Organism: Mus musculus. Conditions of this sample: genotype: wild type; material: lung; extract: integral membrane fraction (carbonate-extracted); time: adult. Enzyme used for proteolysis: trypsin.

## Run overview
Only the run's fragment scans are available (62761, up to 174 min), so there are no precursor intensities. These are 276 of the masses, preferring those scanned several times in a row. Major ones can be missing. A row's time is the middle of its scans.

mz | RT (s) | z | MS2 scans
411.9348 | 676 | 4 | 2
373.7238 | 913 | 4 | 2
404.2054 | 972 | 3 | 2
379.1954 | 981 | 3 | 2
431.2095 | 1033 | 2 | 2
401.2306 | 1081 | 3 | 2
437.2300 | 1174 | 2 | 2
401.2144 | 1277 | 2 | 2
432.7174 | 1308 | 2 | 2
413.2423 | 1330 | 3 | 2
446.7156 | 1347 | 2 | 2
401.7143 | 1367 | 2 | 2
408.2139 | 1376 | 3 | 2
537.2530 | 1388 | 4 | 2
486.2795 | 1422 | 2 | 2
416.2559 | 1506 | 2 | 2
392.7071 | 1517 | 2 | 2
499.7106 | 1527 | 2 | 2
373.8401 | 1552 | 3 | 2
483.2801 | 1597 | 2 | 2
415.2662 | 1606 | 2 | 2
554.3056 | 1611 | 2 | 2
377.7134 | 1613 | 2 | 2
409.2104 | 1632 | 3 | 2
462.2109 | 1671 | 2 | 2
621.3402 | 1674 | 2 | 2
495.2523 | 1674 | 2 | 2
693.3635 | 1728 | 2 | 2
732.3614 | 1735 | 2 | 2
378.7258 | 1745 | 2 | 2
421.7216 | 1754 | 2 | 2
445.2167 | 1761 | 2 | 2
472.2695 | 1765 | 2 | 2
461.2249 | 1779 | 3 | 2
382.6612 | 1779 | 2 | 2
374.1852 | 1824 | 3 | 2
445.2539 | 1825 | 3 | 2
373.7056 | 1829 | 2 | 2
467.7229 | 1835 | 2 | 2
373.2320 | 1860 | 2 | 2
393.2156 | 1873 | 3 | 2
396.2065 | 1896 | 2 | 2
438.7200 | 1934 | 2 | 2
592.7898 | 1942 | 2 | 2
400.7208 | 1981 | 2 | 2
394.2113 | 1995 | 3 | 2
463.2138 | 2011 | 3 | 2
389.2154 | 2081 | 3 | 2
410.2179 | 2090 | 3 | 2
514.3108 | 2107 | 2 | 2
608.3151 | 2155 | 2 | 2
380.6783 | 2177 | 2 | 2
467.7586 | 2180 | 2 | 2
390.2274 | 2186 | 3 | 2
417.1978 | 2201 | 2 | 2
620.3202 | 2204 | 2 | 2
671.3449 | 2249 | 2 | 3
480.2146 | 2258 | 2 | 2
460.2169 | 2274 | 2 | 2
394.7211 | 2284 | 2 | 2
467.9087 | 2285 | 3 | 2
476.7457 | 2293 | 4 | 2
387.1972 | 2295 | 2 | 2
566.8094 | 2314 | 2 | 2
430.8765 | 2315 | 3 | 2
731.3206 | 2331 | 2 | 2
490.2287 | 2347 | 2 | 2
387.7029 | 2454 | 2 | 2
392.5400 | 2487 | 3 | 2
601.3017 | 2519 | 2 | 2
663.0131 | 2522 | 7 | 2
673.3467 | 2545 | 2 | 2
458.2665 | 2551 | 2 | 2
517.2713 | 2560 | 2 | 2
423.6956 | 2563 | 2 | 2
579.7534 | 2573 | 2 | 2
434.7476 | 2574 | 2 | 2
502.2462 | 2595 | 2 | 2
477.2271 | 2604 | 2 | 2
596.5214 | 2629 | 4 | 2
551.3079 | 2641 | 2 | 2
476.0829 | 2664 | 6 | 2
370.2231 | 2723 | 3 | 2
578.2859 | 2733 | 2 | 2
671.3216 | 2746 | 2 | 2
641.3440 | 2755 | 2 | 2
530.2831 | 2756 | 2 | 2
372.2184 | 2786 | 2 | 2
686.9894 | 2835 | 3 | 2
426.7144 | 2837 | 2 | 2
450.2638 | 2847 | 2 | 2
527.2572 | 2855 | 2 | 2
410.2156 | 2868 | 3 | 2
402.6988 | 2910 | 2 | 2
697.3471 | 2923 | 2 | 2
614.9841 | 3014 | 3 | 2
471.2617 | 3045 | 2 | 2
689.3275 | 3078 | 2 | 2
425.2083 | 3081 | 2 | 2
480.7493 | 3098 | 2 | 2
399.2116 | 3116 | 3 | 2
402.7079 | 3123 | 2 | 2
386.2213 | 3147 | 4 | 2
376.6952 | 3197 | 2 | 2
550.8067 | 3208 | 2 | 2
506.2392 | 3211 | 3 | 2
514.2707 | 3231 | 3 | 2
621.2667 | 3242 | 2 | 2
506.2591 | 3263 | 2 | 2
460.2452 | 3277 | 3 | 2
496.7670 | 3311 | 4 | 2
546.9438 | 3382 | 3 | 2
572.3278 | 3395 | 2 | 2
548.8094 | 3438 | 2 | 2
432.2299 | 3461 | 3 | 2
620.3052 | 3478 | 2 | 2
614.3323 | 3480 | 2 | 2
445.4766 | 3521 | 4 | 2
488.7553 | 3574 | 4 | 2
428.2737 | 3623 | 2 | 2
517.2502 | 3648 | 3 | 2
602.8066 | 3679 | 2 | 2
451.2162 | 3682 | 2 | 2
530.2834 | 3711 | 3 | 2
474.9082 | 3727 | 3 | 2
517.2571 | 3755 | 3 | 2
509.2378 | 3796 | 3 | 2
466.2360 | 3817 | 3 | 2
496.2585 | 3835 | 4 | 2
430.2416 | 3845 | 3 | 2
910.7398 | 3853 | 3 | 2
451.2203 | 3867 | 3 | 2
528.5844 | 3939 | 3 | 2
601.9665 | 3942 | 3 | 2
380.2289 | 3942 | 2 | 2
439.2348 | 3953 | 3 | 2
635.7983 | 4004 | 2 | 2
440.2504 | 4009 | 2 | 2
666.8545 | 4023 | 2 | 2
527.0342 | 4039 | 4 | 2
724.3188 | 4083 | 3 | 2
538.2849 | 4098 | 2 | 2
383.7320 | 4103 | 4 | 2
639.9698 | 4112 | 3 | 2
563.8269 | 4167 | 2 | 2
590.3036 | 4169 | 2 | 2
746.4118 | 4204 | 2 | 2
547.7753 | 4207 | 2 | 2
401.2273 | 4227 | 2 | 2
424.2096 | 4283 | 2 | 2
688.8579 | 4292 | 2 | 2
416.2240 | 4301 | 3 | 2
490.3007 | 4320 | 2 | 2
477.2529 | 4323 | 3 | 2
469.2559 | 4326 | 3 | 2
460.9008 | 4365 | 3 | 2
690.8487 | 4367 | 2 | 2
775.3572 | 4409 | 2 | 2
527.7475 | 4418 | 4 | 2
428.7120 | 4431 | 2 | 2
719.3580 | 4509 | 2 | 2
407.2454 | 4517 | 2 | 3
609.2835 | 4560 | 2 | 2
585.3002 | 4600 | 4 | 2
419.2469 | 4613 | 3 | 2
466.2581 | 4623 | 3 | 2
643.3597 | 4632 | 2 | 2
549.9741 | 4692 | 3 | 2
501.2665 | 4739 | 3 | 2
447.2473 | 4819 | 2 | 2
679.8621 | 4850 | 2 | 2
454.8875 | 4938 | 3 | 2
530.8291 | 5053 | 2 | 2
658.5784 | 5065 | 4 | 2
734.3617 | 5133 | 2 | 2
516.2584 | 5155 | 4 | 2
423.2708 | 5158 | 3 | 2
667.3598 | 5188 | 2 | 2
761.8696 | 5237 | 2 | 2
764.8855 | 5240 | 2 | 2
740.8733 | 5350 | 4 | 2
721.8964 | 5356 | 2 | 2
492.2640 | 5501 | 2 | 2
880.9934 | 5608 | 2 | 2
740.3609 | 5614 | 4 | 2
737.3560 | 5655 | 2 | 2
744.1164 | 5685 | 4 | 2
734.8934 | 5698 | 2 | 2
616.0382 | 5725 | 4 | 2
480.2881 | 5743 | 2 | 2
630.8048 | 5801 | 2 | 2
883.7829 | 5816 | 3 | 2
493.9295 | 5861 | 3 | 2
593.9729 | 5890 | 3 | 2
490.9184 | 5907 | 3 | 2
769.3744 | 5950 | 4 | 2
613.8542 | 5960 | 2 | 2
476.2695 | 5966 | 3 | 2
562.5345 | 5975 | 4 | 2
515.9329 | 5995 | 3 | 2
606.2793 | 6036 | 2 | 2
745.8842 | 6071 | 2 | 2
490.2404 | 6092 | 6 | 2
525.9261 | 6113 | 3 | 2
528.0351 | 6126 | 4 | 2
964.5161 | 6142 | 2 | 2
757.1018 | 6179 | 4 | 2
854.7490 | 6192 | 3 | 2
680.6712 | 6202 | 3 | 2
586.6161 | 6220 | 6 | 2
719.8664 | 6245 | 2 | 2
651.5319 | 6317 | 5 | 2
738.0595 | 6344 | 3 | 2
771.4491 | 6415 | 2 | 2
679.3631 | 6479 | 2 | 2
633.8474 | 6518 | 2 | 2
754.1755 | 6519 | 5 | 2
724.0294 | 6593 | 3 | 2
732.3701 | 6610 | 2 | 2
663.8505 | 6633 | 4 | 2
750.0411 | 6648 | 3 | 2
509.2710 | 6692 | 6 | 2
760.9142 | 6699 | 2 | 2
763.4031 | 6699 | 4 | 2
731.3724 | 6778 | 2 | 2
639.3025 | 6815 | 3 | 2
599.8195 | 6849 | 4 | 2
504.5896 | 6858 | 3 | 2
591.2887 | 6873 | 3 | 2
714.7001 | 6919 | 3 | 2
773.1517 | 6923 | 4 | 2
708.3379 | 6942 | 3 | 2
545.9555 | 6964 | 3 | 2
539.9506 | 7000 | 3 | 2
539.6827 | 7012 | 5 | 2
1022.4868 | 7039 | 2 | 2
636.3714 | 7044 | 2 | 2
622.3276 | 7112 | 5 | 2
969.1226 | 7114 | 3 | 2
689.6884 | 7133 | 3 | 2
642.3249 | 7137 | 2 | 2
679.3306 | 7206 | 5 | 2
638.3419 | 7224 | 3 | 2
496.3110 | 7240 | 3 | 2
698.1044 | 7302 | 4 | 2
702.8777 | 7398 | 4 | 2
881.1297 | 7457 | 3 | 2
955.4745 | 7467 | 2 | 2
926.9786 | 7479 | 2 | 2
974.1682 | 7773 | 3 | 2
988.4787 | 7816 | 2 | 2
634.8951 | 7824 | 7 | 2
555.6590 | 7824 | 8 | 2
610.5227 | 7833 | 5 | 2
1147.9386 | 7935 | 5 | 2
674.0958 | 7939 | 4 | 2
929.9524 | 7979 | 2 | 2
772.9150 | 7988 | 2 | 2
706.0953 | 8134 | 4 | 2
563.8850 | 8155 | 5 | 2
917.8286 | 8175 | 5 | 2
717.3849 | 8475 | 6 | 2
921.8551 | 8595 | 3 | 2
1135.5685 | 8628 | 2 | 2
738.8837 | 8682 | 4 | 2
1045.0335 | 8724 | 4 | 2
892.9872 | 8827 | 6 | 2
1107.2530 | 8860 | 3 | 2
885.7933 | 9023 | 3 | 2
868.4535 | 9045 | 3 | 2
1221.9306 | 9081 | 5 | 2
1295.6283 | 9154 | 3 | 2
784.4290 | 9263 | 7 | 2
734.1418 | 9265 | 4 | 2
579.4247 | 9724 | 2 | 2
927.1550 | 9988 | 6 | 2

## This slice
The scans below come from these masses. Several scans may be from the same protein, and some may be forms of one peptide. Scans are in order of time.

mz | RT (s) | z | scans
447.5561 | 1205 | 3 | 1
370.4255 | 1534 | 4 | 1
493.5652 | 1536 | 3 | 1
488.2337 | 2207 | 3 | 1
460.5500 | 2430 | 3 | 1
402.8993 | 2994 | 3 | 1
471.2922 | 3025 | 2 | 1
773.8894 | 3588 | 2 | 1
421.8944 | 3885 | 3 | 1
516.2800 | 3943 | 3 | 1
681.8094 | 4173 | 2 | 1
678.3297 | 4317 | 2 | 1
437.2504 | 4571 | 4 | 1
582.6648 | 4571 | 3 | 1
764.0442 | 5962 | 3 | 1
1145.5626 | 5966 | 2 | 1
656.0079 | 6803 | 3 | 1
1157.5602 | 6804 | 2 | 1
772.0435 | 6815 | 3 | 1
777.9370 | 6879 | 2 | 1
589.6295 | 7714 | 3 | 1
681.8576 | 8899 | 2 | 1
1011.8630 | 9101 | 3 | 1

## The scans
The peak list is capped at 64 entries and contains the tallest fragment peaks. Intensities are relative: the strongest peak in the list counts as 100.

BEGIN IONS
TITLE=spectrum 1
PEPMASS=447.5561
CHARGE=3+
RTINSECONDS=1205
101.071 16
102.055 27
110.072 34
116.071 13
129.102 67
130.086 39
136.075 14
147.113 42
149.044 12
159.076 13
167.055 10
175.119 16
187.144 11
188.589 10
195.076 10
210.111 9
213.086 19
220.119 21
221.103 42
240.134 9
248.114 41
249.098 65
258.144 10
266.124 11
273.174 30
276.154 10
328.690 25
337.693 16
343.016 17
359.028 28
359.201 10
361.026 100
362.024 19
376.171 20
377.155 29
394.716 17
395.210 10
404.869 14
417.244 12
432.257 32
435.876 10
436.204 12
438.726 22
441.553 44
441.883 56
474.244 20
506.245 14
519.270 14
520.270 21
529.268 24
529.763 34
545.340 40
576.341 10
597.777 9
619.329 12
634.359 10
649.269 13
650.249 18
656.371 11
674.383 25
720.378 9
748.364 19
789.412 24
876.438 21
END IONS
Possible peptides: {"QHQASDEIREK": "high"}
Fragment ions: 147.11 (y1), 276.15 (y2), 432.26 (y3), 545.34 (y4), 273.17 (y4^2), 674.38 (y5), 337.69 (y5^2), 789.41 (y6), 395.21 (y6^2), 876.44 (y7), 438.73 (y7^2), 474.24 (y8^2), 404.87 (y10^3), 266.12 (b2), 597.78 (b10^2), 129.10 (y1-H2O), 130.09 (y1-NH3), 258.14 (y2-H2O), 656.37 (y5-H2O), 328.69 (y5-H2O^2), 529.27 (y9-H2O^2), 529.76 (y9-NH3^2), 248.11 (b2-H2O), 249.10 (b2-NH3), 376.17 (b3-H2O), 377.16 (b3-NH3), 188.59 (b3-H2O^2), 649.27 (b6-H2O), 650.25 (b6-NH3), 101.07 (a1), 441.55 (precursor-H2O^3), 441.88 (precursor-NH3^3), 159.08 (int(AS)), 102.06 (imm. E), 110.07 (imm. H)

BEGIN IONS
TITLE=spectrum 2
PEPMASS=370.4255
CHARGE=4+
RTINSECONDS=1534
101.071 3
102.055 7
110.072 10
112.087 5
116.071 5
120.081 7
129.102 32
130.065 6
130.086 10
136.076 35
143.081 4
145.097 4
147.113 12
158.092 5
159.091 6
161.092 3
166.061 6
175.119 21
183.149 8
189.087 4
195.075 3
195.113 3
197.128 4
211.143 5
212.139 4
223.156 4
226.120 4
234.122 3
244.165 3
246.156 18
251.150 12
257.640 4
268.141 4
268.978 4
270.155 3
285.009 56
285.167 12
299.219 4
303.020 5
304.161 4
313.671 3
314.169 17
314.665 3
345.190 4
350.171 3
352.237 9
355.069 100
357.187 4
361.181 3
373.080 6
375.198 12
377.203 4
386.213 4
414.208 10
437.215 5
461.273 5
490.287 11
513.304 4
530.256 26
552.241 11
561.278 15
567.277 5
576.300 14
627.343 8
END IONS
Possible peptides: {"RQEM(ox)NDKWEAR": "high"}
Fragment ions: 175.12 (y1), 246.16 (y2), 375.20 (y3), 561.28 (y4), 345.19 (y5^2), 285.17 (b2), 414.21 (b3), 158.09 (y1-NH3), 357.19 (y3-H2O), 268.14 (b2-NH3), 386.21 (a3), 101.07 (imm. Q), 102.06 (imm. E), 112.09 (imm. R-NH3), 159.09 (imm. W)

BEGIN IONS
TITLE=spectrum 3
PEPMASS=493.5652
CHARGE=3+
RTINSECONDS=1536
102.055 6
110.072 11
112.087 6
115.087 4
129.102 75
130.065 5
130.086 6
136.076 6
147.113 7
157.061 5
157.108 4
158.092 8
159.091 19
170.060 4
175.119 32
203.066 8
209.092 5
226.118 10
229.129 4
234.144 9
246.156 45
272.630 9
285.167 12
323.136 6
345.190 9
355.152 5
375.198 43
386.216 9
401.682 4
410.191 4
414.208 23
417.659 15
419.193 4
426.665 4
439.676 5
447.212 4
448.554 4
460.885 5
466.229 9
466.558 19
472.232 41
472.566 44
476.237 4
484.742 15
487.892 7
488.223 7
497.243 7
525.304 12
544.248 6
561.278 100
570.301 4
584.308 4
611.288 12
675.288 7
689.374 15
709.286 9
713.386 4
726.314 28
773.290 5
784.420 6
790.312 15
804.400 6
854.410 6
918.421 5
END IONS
The same neutral mass as scan 2, in a different charge state and at about the same time. The peaks in common include scan 2's b2, b3, y1, y2, y3, y4 and y5^2.
Possible peptides: {"RQEM(ox)NDKWEAR": "high"}
Fragment ions: 175.12 (y1), 246.16 (y2), 375.20 (y3), 561.28 (y4), 689.37 (y5), 345.19 (y5^2), 804.40 (y6), 285.17 (b2), 414.21 (b3), 675.29 (b5), 790.31 (b6), 157.11 (y1-H2O), 158.09 (y1-NH3), 229.13 (y2-NH3), 544.25 (y4-NH3), 272.63 (y4-NH3^2), 497.24 (b4-CH4SO), 611.29 (b5-CH4SO), 726.31 (b6-CH4SO), 773.29 (b6-NH3), 854.41 (b7-CH4SO), 386.22 (a3), 472.23 (precursor-CH4SO^3), 487.89 (precursor-NH3^3), 102.06 (imm. E), 112.09 (imm. R-NH3), 159.09 (imm. W), 472.57 (precursor-CH4SO^3 iso1), 488.22 (precursor-NH3^3 iso1)

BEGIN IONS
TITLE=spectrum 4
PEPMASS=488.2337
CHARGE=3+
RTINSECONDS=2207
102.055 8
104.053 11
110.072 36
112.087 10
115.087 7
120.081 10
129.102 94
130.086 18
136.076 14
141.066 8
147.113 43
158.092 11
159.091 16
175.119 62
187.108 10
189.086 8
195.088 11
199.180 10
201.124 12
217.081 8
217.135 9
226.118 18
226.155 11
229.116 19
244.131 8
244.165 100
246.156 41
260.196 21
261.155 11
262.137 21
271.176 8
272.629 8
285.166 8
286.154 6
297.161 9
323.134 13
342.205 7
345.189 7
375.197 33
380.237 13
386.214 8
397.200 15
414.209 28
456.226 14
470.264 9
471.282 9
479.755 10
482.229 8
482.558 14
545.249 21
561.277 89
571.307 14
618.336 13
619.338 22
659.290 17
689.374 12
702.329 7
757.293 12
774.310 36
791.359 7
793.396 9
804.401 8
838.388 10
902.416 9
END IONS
Against scan 2, the neutral mass is about 15.99 Da lighter. The peaks in common include scan 2's b2, b3, y1, y2, y3, y4 and y5^2.
Possible peptides: {"RQEMNDKWEAR": "high"}
Fragment ions: 175.12 (y1), 246.16 (y2), 375.20 (y3), 561.28 (y4), 689.37 (y5), 345.19 (y5^2), 804.40 (y6), 285.17 (b2), 414.21 (b3), 545.25 (b4), 659.29 (b5), 774.31 (b6), 902.42 (b7), 158.09 (y1-NH3), 272.63 (y4-NH3^2), 757.29 (b6-NH3), 386.21 (a3), 482.23 (precursor-H2O^3), 482.56 (precursor-NH3^3), 102.06 (imm. E), 104.05 (imm. M), 112.09 (imm. R-NH3), 159.09 (imm. W)

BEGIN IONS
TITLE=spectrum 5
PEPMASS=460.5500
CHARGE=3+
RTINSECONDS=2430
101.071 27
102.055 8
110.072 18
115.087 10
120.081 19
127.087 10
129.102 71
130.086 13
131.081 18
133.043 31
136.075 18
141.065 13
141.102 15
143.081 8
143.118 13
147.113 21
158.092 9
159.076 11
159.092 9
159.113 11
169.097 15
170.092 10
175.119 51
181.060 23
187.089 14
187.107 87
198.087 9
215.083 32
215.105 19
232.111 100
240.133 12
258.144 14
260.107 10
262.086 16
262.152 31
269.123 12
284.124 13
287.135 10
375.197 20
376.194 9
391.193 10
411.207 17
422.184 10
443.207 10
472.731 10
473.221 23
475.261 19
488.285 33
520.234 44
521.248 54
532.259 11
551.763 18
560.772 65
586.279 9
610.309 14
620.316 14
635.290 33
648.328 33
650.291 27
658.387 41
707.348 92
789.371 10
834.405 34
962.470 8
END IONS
Possible peptides: {"C(cam)VGTQWKEESR": "high"}
Fragment ions: 175.12 (y1), 262.15 (y2), 391.19 (y3), 520.23 (y4), 648.33 (y5), 834.41 (y6), 962.47 (y7), 532.26 (y8^2), 560.77 (y9^2), 610.31 (y10^2), 260.11 (b2), 158.09 (y1-NH3), 472.73 (y7-H2O^2), 473.22 (y7-NH3^2), 551.76 (y9-H2O^2), 133.04 (a1), 232.11 (a2), 240.13 (int(VGT-H2O)), 258.14 (int(VGT)), 269.12 (int(GTQ-H2O)), 287.14 (int(GTQ)), 101.07 (imm. Q), 102.06 (imm. E), 159.09 (imm. W)

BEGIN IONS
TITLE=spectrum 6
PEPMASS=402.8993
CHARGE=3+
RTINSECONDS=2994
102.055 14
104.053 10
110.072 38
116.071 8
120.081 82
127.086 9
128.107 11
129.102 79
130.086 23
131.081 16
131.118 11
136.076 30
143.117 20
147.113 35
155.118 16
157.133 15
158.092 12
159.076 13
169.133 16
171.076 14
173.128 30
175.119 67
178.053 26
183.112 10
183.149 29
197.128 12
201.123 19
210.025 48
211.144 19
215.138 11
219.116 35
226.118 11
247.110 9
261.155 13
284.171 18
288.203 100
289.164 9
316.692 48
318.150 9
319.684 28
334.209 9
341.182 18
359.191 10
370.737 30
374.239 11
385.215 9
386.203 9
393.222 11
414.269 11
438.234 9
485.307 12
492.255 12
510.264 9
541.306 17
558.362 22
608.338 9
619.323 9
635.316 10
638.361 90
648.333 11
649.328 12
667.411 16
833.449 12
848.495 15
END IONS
Possible peptides: {"VTSAPLPGSIHK": "high"}
Fragment ions: 147.11 (y1), 284.17 (y2), 541.31 (y5), 638.36 (y6), 319.68 (y6^2), 848.50 (y8), 201.12 (b2), 359.19 (b4), 129.10 (y1-H2O), 130.09 (y1-NH3), 183.11 (b2-H2O), 341.18 (b4-H2O), 438.23 (b5-H2O), 173.13 (a2), 492.26 (int(PGSIH)), 110.07 (imm. H)

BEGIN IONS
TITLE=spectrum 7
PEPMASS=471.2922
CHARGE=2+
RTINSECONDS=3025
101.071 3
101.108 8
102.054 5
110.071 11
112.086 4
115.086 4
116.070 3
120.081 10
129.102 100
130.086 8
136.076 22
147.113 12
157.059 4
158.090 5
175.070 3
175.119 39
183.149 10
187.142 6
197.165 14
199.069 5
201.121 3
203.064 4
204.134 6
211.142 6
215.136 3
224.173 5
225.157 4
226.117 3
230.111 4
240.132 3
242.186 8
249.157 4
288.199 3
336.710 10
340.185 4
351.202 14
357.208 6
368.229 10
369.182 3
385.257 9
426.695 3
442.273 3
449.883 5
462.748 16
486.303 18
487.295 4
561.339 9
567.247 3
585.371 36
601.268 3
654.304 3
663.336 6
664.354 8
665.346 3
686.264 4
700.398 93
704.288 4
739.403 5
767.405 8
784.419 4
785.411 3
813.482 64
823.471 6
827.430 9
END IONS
Possible peptides: {"KLDVTPIR": "high"}
Fragment ions: 175.12 (y1), 288.20 (y2), 385.26 (y3), 486.30 (y4), 585.37 (y5), 700.40 (y6), 813.48 (y7), 242.19 (b2), 158.09 (y1-NH3), 368.23 (y3-NH3), 224.17 (b2-H2O), 225.16 (b2-NH3), 340.19 (b3-NH3), 101.11 (a1), 183.15 (int(PI-CO)), 201.12 (int(VT)), 211.14 (int(PI)), 112.09 (imm. R-NH3)

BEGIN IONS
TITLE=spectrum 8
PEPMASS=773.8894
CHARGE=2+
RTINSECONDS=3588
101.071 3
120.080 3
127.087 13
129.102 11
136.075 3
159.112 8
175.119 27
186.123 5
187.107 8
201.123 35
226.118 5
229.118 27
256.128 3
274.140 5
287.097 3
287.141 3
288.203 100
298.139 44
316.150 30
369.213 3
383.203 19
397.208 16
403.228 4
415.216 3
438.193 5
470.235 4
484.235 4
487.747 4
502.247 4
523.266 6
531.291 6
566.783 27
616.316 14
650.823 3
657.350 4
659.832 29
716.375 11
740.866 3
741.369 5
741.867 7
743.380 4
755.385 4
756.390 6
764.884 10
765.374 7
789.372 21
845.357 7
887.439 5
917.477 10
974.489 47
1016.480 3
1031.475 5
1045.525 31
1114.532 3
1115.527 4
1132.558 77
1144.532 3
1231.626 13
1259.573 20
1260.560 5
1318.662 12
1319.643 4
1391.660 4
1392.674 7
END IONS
Possible peptides: {"DLSVSAGKEEQDIR": "high"}
Fragment ions: 175.12 (y1), 288.20 (y2), 403.23 (y3), 531.29 (y4), 789.37 (y6), 974.49 (y8), 487.75 (y8^2), 1045.53 (y9), 523.27 (y9^2), 1132.56 (y10), 566.78 (y10^2), 1231.63 (y11), 616.32 (y11^2), 1318.66 (y12), 659.83 (y12^2), 716.38 (y13^2), 229.12 (b2), 316.15 (b3), 415.22 (b4), 502.25 (b5), 887.44 (b9), 1016.48 (b10), 1259.57 (b12), 1115.53 (y10-NH3), 650.82 (y12-H2O^2), 298.14 (b3-H2O), 397.21 (b4-H2O), 484.24 (b5-H2O), 741.37 (b8-NH3), 201.12 (a2), 764.88 (precursor-H2O^2), 765.37 (precursor-NH3^2), 159.11 (int(SV-CO)), 186.12 (int(GK)), 187.11 (int(SV)), 256.13 (int(SVS-H2O)), 274.14 (int(SVS)), 101.07 (imm. Q)

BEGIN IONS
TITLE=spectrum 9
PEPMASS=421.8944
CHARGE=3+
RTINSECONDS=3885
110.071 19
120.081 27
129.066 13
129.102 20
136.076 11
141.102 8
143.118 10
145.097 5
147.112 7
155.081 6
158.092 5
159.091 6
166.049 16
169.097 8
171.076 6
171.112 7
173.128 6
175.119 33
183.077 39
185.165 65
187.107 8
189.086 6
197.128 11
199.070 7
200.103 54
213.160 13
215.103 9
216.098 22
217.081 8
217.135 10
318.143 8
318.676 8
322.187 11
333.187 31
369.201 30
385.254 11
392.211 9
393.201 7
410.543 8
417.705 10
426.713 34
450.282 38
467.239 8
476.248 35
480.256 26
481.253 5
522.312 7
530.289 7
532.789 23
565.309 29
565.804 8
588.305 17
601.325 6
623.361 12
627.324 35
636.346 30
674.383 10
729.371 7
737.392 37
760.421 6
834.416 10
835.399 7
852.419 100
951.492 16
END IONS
Possible peptides: {"AQLVDTADKFR": "high"}
Fragment ions: 175.12 (y1), 322.19 (y2), 450.28 (y3), 565.31 (y4), 636.35 (y5), 318.68 (y5^2), 737.39 (y6), 369.20 (y6^2), 852.42 (y7), 426.71 (y7^2), 951.49 (y8), 476.25 (y8^2), 532.79 (y9^2), 200.10 (b2), 158.09 (y1-NH3), 834.42 (y7-H2O), 835.40 (y7-NH3), 417.71 (y7-H2O^2), 467.24 (y8-H2O^2), 588.31 (y10-NH3^2), 183.08 (b2-NH3), 185.17 (int(LV-CO)), 187.11 (int(VD-CO)), 189.09 (int(DT-CO)), 199.07 (int(DT-H2O)), 213.16 (int(LV)), 215.10 (int(VD)), 217.08 (int(DT)), 120.08 (imm. F)

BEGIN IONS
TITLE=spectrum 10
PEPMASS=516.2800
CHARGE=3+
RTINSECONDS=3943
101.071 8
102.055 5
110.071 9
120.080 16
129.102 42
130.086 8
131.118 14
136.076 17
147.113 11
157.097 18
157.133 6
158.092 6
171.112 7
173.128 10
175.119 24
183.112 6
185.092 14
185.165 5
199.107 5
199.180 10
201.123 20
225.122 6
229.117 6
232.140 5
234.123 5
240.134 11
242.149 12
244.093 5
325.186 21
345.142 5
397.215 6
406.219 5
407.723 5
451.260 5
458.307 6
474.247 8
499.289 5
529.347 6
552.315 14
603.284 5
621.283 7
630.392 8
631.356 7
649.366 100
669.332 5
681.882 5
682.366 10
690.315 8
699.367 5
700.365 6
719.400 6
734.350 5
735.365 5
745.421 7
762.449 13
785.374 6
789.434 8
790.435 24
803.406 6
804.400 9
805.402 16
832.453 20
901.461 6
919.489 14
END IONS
Possible peptides: {"SPTQDQKLPTYLR": "high"}
Fragment ions: 175.12 (y1), 451.26 (y3), 552.32 (y4), 649.37 (y5), 325.19 (y5^2), 762.45 (y6), 631.36 (y10^2), 681.88 (y11^2), 185.09 (b2), 785.37 (b7), 158.09 (y1-NH3), 745.42 (y6-NH3), 157.10 (a2), 345.14 (int(TQD)), 101.07 (imm. Q), 136.08 (imm. Y)

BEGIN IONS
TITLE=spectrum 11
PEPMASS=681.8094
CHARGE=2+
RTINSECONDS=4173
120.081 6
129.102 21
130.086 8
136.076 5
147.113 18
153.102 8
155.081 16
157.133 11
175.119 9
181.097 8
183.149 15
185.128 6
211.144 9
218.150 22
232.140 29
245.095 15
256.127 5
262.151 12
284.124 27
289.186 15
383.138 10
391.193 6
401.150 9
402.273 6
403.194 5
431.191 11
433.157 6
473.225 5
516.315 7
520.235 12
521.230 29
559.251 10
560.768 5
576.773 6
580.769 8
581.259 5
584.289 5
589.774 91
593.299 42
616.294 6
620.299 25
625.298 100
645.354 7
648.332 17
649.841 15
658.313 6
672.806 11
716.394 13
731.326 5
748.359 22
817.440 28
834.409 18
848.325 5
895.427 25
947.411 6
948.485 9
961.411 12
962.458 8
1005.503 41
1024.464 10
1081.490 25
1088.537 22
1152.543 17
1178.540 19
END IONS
Possible peptides: {"C(pyrocam)VGTQWKEESR": "very low"}
Fragment ions: 175.12 (y1), 262.15 (y2), 391.19 (y3), 520.24 (y4), 648.33 (y5), 834.41 (y6), 962.46 (y7), 560.77 (y9^2), 401.15 (b4), 473.23 (y7-NH3^2), 383.14 (b4-H2O), 672.81 (precursor-H2O^2)

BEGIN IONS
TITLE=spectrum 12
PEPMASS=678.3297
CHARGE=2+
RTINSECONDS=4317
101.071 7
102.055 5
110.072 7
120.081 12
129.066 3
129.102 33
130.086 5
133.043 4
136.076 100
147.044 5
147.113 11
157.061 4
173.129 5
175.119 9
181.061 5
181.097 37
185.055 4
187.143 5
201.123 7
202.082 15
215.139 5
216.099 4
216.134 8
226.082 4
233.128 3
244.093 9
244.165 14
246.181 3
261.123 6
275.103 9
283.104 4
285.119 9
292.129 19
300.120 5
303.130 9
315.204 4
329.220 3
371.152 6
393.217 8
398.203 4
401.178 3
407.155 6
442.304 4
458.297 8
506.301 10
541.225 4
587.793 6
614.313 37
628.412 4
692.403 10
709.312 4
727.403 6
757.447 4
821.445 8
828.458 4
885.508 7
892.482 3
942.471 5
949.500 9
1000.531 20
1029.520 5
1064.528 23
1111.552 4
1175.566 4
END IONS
Possible peptides: {"YQDGAESVLM(ox)VK": "high"}
Fragment ions: 147.11 (y1), 246.18 (y2), 393.22 (y3), 506.30 (y4), 692.40 (y6), 821.45 (y7), 892.48 (y8), 949.50 (y9), 1064.53 (y10), 292.13 (b2), 407.16 (b3), 129.10 (y1-H2O), 130.09 (y1-NH3), 329.22 (y3-CH4SO), 442.30 (y4-CH4SO), 757.45 (y7-CH4SO), 885.51 (y9-CH4SO), 1000.53 (y10-CH4SO), 1175.57 (y11-NH3), 587.79 (y11-H2O^2), 275.10 (b2-NH3), 244.09 (int(DGA)), 101.07 (imm. Q), 102.06 (imm. E), 136.08 (imm. Y)

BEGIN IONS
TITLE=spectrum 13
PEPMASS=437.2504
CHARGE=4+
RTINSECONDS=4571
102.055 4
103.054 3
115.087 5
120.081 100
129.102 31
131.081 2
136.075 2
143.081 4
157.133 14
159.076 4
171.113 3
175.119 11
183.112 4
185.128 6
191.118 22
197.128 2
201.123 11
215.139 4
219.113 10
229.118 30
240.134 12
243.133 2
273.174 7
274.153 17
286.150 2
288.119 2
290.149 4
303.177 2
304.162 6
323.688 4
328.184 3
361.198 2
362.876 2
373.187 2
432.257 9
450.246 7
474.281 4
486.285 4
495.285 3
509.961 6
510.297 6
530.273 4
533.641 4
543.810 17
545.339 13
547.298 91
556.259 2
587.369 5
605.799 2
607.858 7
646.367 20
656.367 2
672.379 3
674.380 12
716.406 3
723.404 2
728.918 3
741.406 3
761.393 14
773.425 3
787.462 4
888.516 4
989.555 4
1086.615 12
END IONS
Possible peptides: {"FAALEKPTTLELKER": "high"}
Fragment ions: 175.12 (y1), 304.16 (y2), 432.26 (y3), 545.34 (y4), 273.17 (y4^2), 674.38 (y5), 787.46 (y6), 888.52 (y7), 989.56 (y8), 495.29 (y8^2), 1086.62 (y9), 543.81 (y9^2), 362.88 (y9^3), 607.86 (y10^2), 672.38 (y11^2), 728.92 (y12^2), 486.29 (y12^3), 509.96 (y13^3), 533.64 (y14^3), 219.11 (b2), 290.15 (b3), 286.15 (y2-H2O), 656.37 (y5-H2O), 191.12 (a2), 115.09 (int(AA-CO)), 143.08 (int(AA)), 157.13 (int(AL-CO)), 185.13 (int(AL)), 197.13 (int(TL-H2O)), 215.14 (int(TL)), 243.13 (int(LE)), 102.06 (imm. E), 120.08 (imm. F), 510.30 (y13^3 iso1)
Probably mixed in: TGEILWR, charge 2, m/z 437.74; its peaks: 159.08 (b2), 288.12 (b3), 361.20 (y2), 474.28 (y3), 587.37 (y4), 716.41 (y5), 773.43 (y6)

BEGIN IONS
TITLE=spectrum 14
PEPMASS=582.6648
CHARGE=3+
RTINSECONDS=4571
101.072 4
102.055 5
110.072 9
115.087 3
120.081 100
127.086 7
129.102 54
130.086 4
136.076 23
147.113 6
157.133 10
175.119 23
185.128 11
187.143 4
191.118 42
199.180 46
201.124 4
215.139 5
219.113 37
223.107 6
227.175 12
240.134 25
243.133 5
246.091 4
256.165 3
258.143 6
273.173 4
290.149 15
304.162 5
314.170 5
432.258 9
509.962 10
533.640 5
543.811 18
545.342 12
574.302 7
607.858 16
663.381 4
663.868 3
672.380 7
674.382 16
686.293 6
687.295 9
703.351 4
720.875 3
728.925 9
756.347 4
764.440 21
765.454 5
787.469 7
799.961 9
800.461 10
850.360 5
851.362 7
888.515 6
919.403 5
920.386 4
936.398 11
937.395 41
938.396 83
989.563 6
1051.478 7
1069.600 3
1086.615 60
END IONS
Same neutral mass as scan 13, in a different charge state and at about the same time. The peaks in common include scan 13's y8, y9, y9^2, y10^2, y11^2, y12^2, y13^3 and y14^3.
Possible peptides: {"FAALEKPTTLELKER": "high"}
Fragment ions: 175.12 (y1), 304.16 (y2), 432.26 (y3), 545.34 (y4), 273.17 (y4^2), 674.38 (y5), 787.47 (y6), 888.52 (y7), 989.56 (y8), 1086.62 (y9), 543.81 (y9^2), 607.86 (y10^2), 672.38 (y11^2), 728.93 (y12^2), 764.44 (y13^2), 509.96 (y13^3), 799.96 (y14^2), 533.64 (y14^3), 219.11 (b2), 290.15 (b3), 663.38 (y11-H2O^2), 663.87 (y11-NH3^2), 191.12 (a2), 157.13 (int(AL-CO)), 185.13 (int(AL)), 187.14 (int(TL-CO)), 215.14 (int(TL)), 240.13 (int(EK-H2O)), 243.13 (int(LE)), 256.17 (int(AAL)), 258.14 (int(EK)), 314.17 (int(ALE)), 102.06 (imm. E), 120.08 (imm. F), 800.46 (y14^2 iso1)

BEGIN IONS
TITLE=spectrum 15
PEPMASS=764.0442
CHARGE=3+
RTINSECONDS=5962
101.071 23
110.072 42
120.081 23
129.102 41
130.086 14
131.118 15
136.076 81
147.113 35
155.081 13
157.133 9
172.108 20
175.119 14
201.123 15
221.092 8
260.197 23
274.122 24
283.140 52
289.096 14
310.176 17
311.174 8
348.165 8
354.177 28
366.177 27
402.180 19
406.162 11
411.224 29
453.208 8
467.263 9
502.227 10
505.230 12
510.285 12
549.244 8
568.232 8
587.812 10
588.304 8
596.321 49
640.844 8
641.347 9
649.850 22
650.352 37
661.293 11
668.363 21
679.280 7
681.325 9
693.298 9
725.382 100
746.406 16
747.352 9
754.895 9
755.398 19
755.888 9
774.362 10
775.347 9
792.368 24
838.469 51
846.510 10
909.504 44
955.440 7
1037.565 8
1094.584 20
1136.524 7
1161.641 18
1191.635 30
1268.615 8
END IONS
Possible peptides: {"LC(cam)QFSGVYGSPGQAIGGTVTYK": "high"}
Fragment ions: 147.11 (y1), 310.18 (y2), 411.22 (y3), 668.36 (y6), 725.38 (y7), 838.47 (y8), 909.50 (y9), 1037.57 (y10), 1094.58 (y11), 1191.64 (y12), 596.32 (y12^2), 274.12 (b2), 402.18 (b3), 549.24 (b4), 693.30 (b6), 792.37 (b7), 955.44 (b8), 129.10 (y1-H2O), 130.09 (y1-NH3), 650.35 (y6-H2O), 587.81 (y12-NH3^2), 774.36 (b7-H2O), 775.35 (b7-NH3), 155.08 (int(PG)), 201.12 (int(TV)), 221.09 (int(YG)), 283.14 (int(PGQ)), 289.10 (int(C(cam)Q)), 354.18 (int(PGQA)), 467.26 (int(PGQAI)), 101.07 (imm. Q), 120.08 (imm. F), 136.08 (imm. Y)

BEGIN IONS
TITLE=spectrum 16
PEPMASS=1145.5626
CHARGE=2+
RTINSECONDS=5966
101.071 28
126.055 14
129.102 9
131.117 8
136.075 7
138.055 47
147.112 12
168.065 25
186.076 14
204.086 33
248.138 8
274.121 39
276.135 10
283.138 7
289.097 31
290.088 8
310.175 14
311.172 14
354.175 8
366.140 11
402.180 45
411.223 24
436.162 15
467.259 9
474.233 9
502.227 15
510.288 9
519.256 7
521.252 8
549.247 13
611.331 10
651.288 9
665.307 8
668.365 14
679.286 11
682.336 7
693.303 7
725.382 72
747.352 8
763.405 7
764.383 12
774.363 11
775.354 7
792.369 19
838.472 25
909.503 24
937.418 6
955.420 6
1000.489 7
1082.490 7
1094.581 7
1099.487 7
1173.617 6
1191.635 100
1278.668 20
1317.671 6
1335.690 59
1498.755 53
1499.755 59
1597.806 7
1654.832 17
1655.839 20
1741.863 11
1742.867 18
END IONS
The same neutral mass as scan 15, at another charge and at about the same time. Shared peaks include scan 15's y2, y3, y6, y7, y8, y9, y11 and y12.
Possible peptides: {"LC(cam)QFSGVYGSPGQAIGGTVTYK": "high"}
Fragment ions: 147.11 (y1), 310.18 (y2), 411.22 (y3), 510.29 (y4), 611.33 (y5), 668.37 (y6), 725.38 (y7), 838.47 (y8), 909.50 (y9), 1094.58 (y11), 1191.64 (y12), 1278.67 (y13), 1335.69 (y14), 1498.76 (y15), 1597.81 (y16), 1654.83 (y17), 1741.86 (y18), 274.12 (b2), 402.18 (b3), 549.25 (b4), 693.30 (b6), 792.37 (b7), 1099.49 (b10), 129.10 (y1-H2O), 1173.62 (y12-H2O), 1317.67 (y14-H2O), 1000.49 (y20-NH3^2), 774.36 (b7-H2O), 937.42 (b8-H2O), 521.25 (a4), 665.31 (a6), 248.14 (int(QF-CO)), 276.14 (int(QF)), 283.14 (int(PGQ)), 289.10 (int(C(cam)Q)), 354.18 (int(PGQA)), 436.16 (int(C(cam)QF)), 467.26 (int(PGQAI)), 101.07 (imm. Q), 136.08 (imm. Y), 1499.76 (y15 iso1), 1655.84 (y17 iso1), 1742.87 (y18 iso1)

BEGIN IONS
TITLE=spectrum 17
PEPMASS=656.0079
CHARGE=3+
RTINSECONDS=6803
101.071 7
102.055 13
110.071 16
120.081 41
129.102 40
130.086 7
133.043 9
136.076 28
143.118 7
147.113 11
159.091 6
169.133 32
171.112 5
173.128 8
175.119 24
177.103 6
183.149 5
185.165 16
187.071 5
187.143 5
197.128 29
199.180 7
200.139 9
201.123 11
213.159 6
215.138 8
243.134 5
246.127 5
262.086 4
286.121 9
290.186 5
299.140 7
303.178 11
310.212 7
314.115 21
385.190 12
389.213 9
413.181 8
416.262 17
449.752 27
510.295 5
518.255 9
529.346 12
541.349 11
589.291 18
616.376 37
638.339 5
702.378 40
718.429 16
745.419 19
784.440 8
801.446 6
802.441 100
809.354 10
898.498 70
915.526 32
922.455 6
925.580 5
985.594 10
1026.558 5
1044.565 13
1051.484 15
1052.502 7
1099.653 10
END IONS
Possible peptides: {"AKNFSTC(cam)LELGESLLQR": "high"}
Fragment ions: 175.12 (y1), 303.18 (y2), 416.26 (y3), 529.35 (y4), 616.38 (y5), 745.42 (y6), 802.44 (y7), 915.53 (y8), 1044.57 (y9), 200.14 (b2), 809.35 (b7), 922.46 (b8), 1051.48 (b9), 898.50 (y8-NH3), 449.75 (y8-NH3^2), 1026.56 (y9-H2O), 143.12 (int(LG-CO)), 171.11 (int(LG)), 173.13 (int(SL-CO)), 187.07 (int(GE)), 201.12 (int(SL)), 215.14 (int(LE-CO)), 243.13 (int(LE)), 262.09 (int(TC(cam))), 101.07 (imm. Q), 102.06 (imm. E), 120.08 (imm. F), 133.04 (imm. C(cam))

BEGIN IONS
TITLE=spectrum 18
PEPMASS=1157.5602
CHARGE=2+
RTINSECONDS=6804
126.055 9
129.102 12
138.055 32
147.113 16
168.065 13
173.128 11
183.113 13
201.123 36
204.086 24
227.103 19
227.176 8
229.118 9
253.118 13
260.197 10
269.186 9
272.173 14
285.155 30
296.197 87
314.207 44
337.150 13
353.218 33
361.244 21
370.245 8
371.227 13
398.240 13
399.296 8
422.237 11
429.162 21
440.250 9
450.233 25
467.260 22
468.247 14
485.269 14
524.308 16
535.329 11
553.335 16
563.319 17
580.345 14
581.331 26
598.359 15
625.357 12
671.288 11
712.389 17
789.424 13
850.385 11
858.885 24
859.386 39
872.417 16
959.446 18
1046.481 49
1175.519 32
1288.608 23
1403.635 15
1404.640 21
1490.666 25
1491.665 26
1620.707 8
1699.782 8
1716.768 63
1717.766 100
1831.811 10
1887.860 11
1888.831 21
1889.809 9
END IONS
Possible peptides: {"ISILGNPESDLESSC(cam)STYTLK": "high"}
Fragment ions: 147.11 (y1), 260.20 (y2), 361.24 (y3), 524.31 (y4), 625.36 (y5), 712.39 (y6), 872.42 (y7), 959.45 (y8), 1046.48 (y9), 1175.52 (y10), 1288.61 (y11), 1403.64 (y12), 1490.67 (y13), 1716.77 (y15), 858.89 (y15^2), 201.12 (b2), 314.21 (b3), 598.36 (b6), 129.10 (y1-H2O), 183.11 (b2-H2O), 296.20 (b3-H2O), 580.35 (b6-H2O), 581.33 (b6-NH3), 173.13 (a2), 227.10 (int(PE)), 227.18 (int(IL)), 229.12 (int(DL)), 285.16 (int(LGN)), 371.23 (int(SILG)), 398.24 (int(ILGN)), 429.16 (int(PESD)), 671.29 (int(PESDLE)), 859.39 (y15^2 iso1), 1404.64 (y12 iso1), 1491.67 (y13 iso1), 1717.77 (y15 iso1)

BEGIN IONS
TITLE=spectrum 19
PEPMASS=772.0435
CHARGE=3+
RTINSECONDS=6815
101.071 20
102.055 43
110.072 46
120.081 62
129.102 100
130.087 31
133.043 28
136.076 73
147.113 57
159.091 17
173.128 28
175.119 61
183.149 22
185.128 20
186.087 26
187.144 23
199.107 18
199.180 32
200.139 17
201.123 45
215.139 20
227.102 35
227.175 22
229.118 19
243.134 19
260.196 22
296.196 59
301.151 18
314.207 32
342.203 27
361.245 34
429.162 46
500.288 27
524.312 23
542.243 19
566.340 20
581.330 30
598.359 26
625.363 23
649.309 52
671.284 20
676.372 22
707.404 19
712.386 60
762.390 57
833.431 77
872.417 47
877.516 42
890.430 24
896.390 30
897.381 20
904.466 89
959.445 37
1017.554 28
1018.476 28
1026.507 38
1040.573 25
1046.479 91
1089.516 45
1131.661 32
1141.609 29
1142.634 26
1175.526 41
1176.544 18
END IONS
The same neutral mass as scan 18, at another charge and at about the same time. Shared peaks include scan 18's y2, y3, y4, y6, y7, y8, y9 and y10.
Possible peptides: {"ISILGNPESDLESSC(cam)STYTLK": "high"}
Fragment ions: 147.11 (y1), 260.20 (y2), 361.25 (y3), 524.31 (y4), 712.39 (y6), 872.42 (y7), 959.45 (y8), 1046.48 (y9), 1175.53 (y10), 201.12 (b2), 314.21 (b3), 598.36 (b6), 1026.51 (b10), 129.10 (y1-H2O), 130.09 (y1-NH3), 296.20 (b3-H2O), 581.33 (b6-NH3), 173.13 (a2), 429.16 (int(PESD)), 542.24 (int(PESDL)), 671.28 (int(PESDLE)), 102.06 (imm. E), 133.04 (imm. C(cam)), 136.08 (imm. Y)

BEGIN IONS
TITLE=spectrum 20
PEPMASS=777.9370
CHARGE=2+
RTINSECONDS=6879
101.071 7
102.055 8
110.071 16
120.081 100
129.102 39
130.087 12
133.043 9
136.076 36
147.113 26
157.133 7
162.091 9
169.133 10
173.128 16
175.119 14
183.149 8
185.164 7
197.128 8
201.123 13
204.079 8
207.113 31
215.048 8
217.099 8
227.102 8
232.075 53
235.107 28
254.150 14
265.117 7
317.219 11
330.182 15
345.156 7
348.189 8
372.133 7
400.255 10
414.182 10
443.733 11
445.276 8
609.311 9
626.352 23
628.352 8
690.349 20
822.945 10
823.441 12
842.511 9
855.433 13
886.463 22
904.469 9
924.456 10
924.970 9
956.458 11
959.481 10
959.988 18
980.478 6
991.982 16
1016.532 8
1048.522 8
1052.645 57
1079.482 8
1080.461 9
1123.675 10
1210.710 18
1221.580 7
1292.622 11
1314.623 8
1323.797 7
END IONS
Possible peptides: {"AC(cam)ISAPINGLLQVAK": "high"}
Fragment ions: 147.11 (y1), 317.22 (y3), 445.28 (y4), 842.51 (y8), 1052.65 (y10), 1123.68 (y11), 1210.71 (y12), 1323.80 (y13), 232.08 (b2), 345.16 (b3), 129.10 (y1-H2O), 130.09 (y1-NH3), 201.12 (y2-NH3), 414.18 (b4-H2O), 980.48 (b10-NH3), 204.08 (a2), 101.07 (imm. Q), 133.04 (imm. C(cam))

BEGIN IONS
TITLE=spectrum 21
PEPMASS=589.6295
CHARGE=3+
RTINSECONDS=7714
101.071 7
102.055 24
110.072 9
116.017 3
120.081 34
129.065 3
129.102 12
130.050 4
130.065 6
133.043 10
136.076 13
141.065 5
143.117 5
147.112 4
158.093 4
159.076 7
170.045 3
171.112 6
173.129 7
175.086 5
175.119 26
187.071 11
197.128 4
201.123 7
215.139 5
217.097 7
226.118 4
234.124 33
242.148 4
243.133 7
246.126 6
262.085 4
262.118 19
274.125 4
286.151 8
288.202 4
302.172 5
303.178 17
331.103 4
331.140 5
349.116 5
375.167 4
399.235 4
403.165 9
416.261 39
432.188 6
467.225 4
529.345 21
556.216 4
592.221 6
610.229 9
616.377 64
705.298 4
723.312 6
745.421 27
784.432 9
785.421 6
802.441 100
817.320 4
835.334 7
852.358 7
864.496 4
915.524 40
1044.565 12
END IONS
Relative to scan 17, this peptide measures about 199.14 Da lighter. Shared peaks include that scan's y2, y3, y4, y5, y6, y7, y8 and y9. Shifted by that mass: scan 17's b7 to 610.23 (b5 here), b8 to 723.31 (b6 here), b9 to 852.36 (b7 here).
Possible peptides: {"NFSTC(cam)LELGESLLQR": "high"}
Fragment ions: 175.12 (y1), 303.18 (y2), 416.26 (y3), 529.35 (y4), 616.38 (y5), 745.42 (y6), 802.44 (y7), 915.52 (y8), 1044.57 (y9), 262.12 (b2), 610.23 (b5), 723.31 (b6), 852.36 (b7), 158.09 (y1-NH3), 286.15 (y2-NH3), 399.24 (y3-NH3), 784.43 (y7-H2O), 785.42 (y7-NH3), 331.14 (b3-H2O), 432.19 (b4-H2O), 592.22 (b5-H2O), 705.30 (b6-H2O), 835.33 (b7-NH3), 234.12 (a2), 143.12 (int(LG-CO)), 159.08 (int(GE-CO)), 171.11 (int(LG)), 173.13 (int(SL-CO)), 187.07 (int(GE)), 201.12 (int(SL)), 215.14 (int(LE-CO)), 242.15 (int(LQ)), 243.13 (int(LE)), 262.09 (int(TC(cam))), 349.12 (int(STC(cam))), 375.17 (int(TC(cam)L)), 403.17 (int(C(cam)LE)), 101.07 (imm. Q), 102.06 (imm. E), 120.08 (imm. F), 133.04 (imm. C(cam))

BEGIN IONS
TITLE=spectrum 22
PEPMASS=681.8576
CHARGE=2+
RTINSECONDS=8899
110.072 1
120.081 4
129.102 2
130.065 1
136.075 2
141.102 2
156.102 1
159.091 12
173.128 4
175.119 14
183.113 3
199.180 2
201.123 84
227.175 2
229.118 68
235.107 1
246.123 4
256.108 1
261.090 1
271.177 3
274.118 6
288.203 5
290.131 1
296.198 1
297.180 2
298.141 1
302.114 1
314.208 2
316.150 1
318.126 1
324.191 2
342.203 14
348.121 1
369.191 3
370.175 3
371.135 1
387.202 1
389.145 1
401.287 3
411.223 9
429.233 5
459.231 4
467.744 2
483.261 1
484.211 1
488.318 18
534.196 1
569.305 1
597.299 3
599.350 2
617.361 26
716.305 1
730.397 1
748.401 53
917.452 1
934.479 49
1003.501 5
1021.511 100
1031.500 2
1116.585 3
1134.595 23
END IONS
Possible peptides: {"DLLSWMESIIR": "high"}
Fragment ions: 175.12 (y1), 288.20 (y2), 401.29 (y3), 488.32 (y4), 617.36 (y5), 748.40 (y6), 934.48 (y7), 467.74 (y7^2), 1021.51 (y8), 1134.60 (y9), 229.12 (b2), 342.20 (b3), 429.23 (b4), 271.18 (y2-NH3), 599.35 (y5-H2O), 730.40 (y6-H2O), 917.45 (y7-NH3), 459.23 (y7-NH3^2), 1003.50 (y8-H2O), 1116.59 (y9-H2O), 324.19 (b3-H2O), 411.22 (b4-H2O), 597.30 (b5-H2O), 201.12 (a2), 314.21 (a3), 199.18 (int(LL-CO)), 227.18 (int(LL)), 246.12 (int(SW-CO)), 256.11 (int(SW-H2O)), 261.09 (int(ME)), 274.12 (int(SW)), 290.13 (int(WM-CO)), 318.13 (int(WM)), 348.12 (int(MES)), 369.19 (int(LSW-H2O)), 387.20 (int(LSW)), 159.09 (imm. W)

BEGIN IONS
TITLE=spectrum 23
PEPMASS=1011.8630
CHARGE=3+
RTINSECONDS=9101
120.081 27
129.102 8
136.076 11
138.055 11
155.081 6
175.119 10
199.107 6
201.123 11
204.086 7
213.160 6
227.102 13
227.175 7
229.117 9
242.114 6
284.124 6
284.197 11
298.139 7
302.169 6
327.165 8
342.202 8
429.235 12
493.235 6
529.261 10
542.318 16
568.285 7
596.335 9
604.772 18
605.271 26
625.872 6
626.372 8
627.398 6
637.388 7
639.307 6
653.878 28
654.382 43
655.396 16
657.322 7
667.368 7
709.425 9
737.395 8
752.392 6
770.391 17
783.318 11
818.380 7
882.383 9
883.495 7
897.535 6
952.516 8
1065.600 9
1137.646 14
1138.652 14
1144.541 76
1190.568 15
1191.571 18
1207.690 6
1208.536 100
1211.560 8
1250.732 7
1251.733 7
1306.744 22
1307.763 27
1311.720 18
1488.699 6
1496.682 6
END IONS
Possible peptides: {"SSPGSLGAIISILDLLSTVPTQVNSEM(ox)MR picked at isotope +1": "low", "SSPGSLGAIISILDLLSTVPTQVNSEMM(ox)R picked at isotope +1": "low"}
Fragment ions for the first candidate: 175.12 (y1), 227.10 (y3^2), 783.32 (y6), 882.38 (y7), 1208.54 (y10), 604.77 (y10^2), 529.26 (b6), 657.32 (b8), 770.39 (b9), 883.50 (b10), 1311.72 (b14), 605.27 (y5-CH4SO), 818.38 (y7-CH4SO), 1144.54 (y10-CH4SO), 639.31 (b8-H2O), 752.39 (b9-H2O), 952.52 (b11-H2O), 1065.60 (b12-H2O), 242.11 (int(SPG)), 302.17 (int(LST)), 327.17 (int(PTQ)), 342.20 (int(ILD)), 429.24 (int(SILD))

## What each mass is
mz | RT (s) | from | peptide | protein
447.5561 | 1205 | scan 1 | QHQASDEIREK | Sptb
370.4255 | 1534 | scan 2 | RQEM(ox)NDKWEAR | Sptb
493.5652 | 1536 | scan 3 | RQEM(ox)NDKWEAR | Sptb
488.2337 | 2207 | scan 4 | RQEMNDKWEAR | Sptb
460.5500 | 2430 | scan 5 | C(cam)VGTQWKEESR | Adgrf5
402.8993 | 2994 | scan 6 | VTSAPLPGSIHK | Adgrf5
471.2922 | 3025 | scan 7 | KLDVTPIR | Adgrf5
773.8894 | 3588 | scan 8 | DLSVSAGKEEQDIR | Adgrf5
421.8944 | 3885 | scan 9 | AQLVDTADKFR | Sptb
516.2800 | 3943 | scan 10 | SPTQDQKLPTYLR | Adgrf5
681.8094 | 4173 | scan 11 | C(pyrocam)VGTQWKEESR (only a guess) | Adgrf5, if the peptide is right
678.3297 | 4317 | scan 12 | YQDGAESVLM(ox)VK | Adgrf5
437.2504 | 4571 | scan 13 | FAALEKPTTLELKER | Sptb
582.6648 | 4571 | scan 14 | FAALEKPTTLELKER | Sptb
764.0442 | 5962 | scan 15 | LC(cam)QFSGVYGSPGQAIGGTVTYK | Adgrf5
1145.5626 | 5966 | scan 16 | LC(cam)QFSGVYGSPGQAIGGTVTYK | Adgrf5
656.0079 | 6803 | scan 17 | AKNFSTC(cam)LELGESLLQR | Sptb
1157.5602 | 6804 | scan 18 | ISILGNPESDLESSC(cam)STYTLK | Adgrf5
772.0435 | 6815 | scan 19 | ISILGNPESDLESSC(cam)STYTLK | Adgrf5
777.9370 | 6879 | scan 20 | AC(cam)ISAPINGLLQVAK | Adgrf5
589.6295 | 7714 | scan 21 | NFSTC(cam)LELGESLLQR | Sptb
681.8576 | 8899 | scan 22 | DLLSWMESIIR | Sptb
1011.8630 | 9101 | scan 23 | SSPGSLGAIISILDLLSTVPTQVNSEM(ox)MR picked at isotope +1 (site uncertain) | Adgrf5

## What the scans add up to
- Scans 1, 2, 3, 4, 9, 13, 14, 17, 21 and 22: 7 peptides of Spectrin beta chain, erythrocytic (Sptb, P15508). These scans cover residues 1888-1898, 1905-1915, 1947-1974, 1982-1992 and 2056-2070 of its 2128 residues.
- Scans 5, 6, 7, 8, 10, 12, 15, 16, 18, 19, 20 and 23: 10 peptides of Adhesion G protein-coupled receptor F5 (Adgrf5, G5E8Q8). These scans cover residues 233-244, 362-369, 408-428, 520-531, 685-732 and 737-792 of its 1348 residues. Scan 11 may belong here too.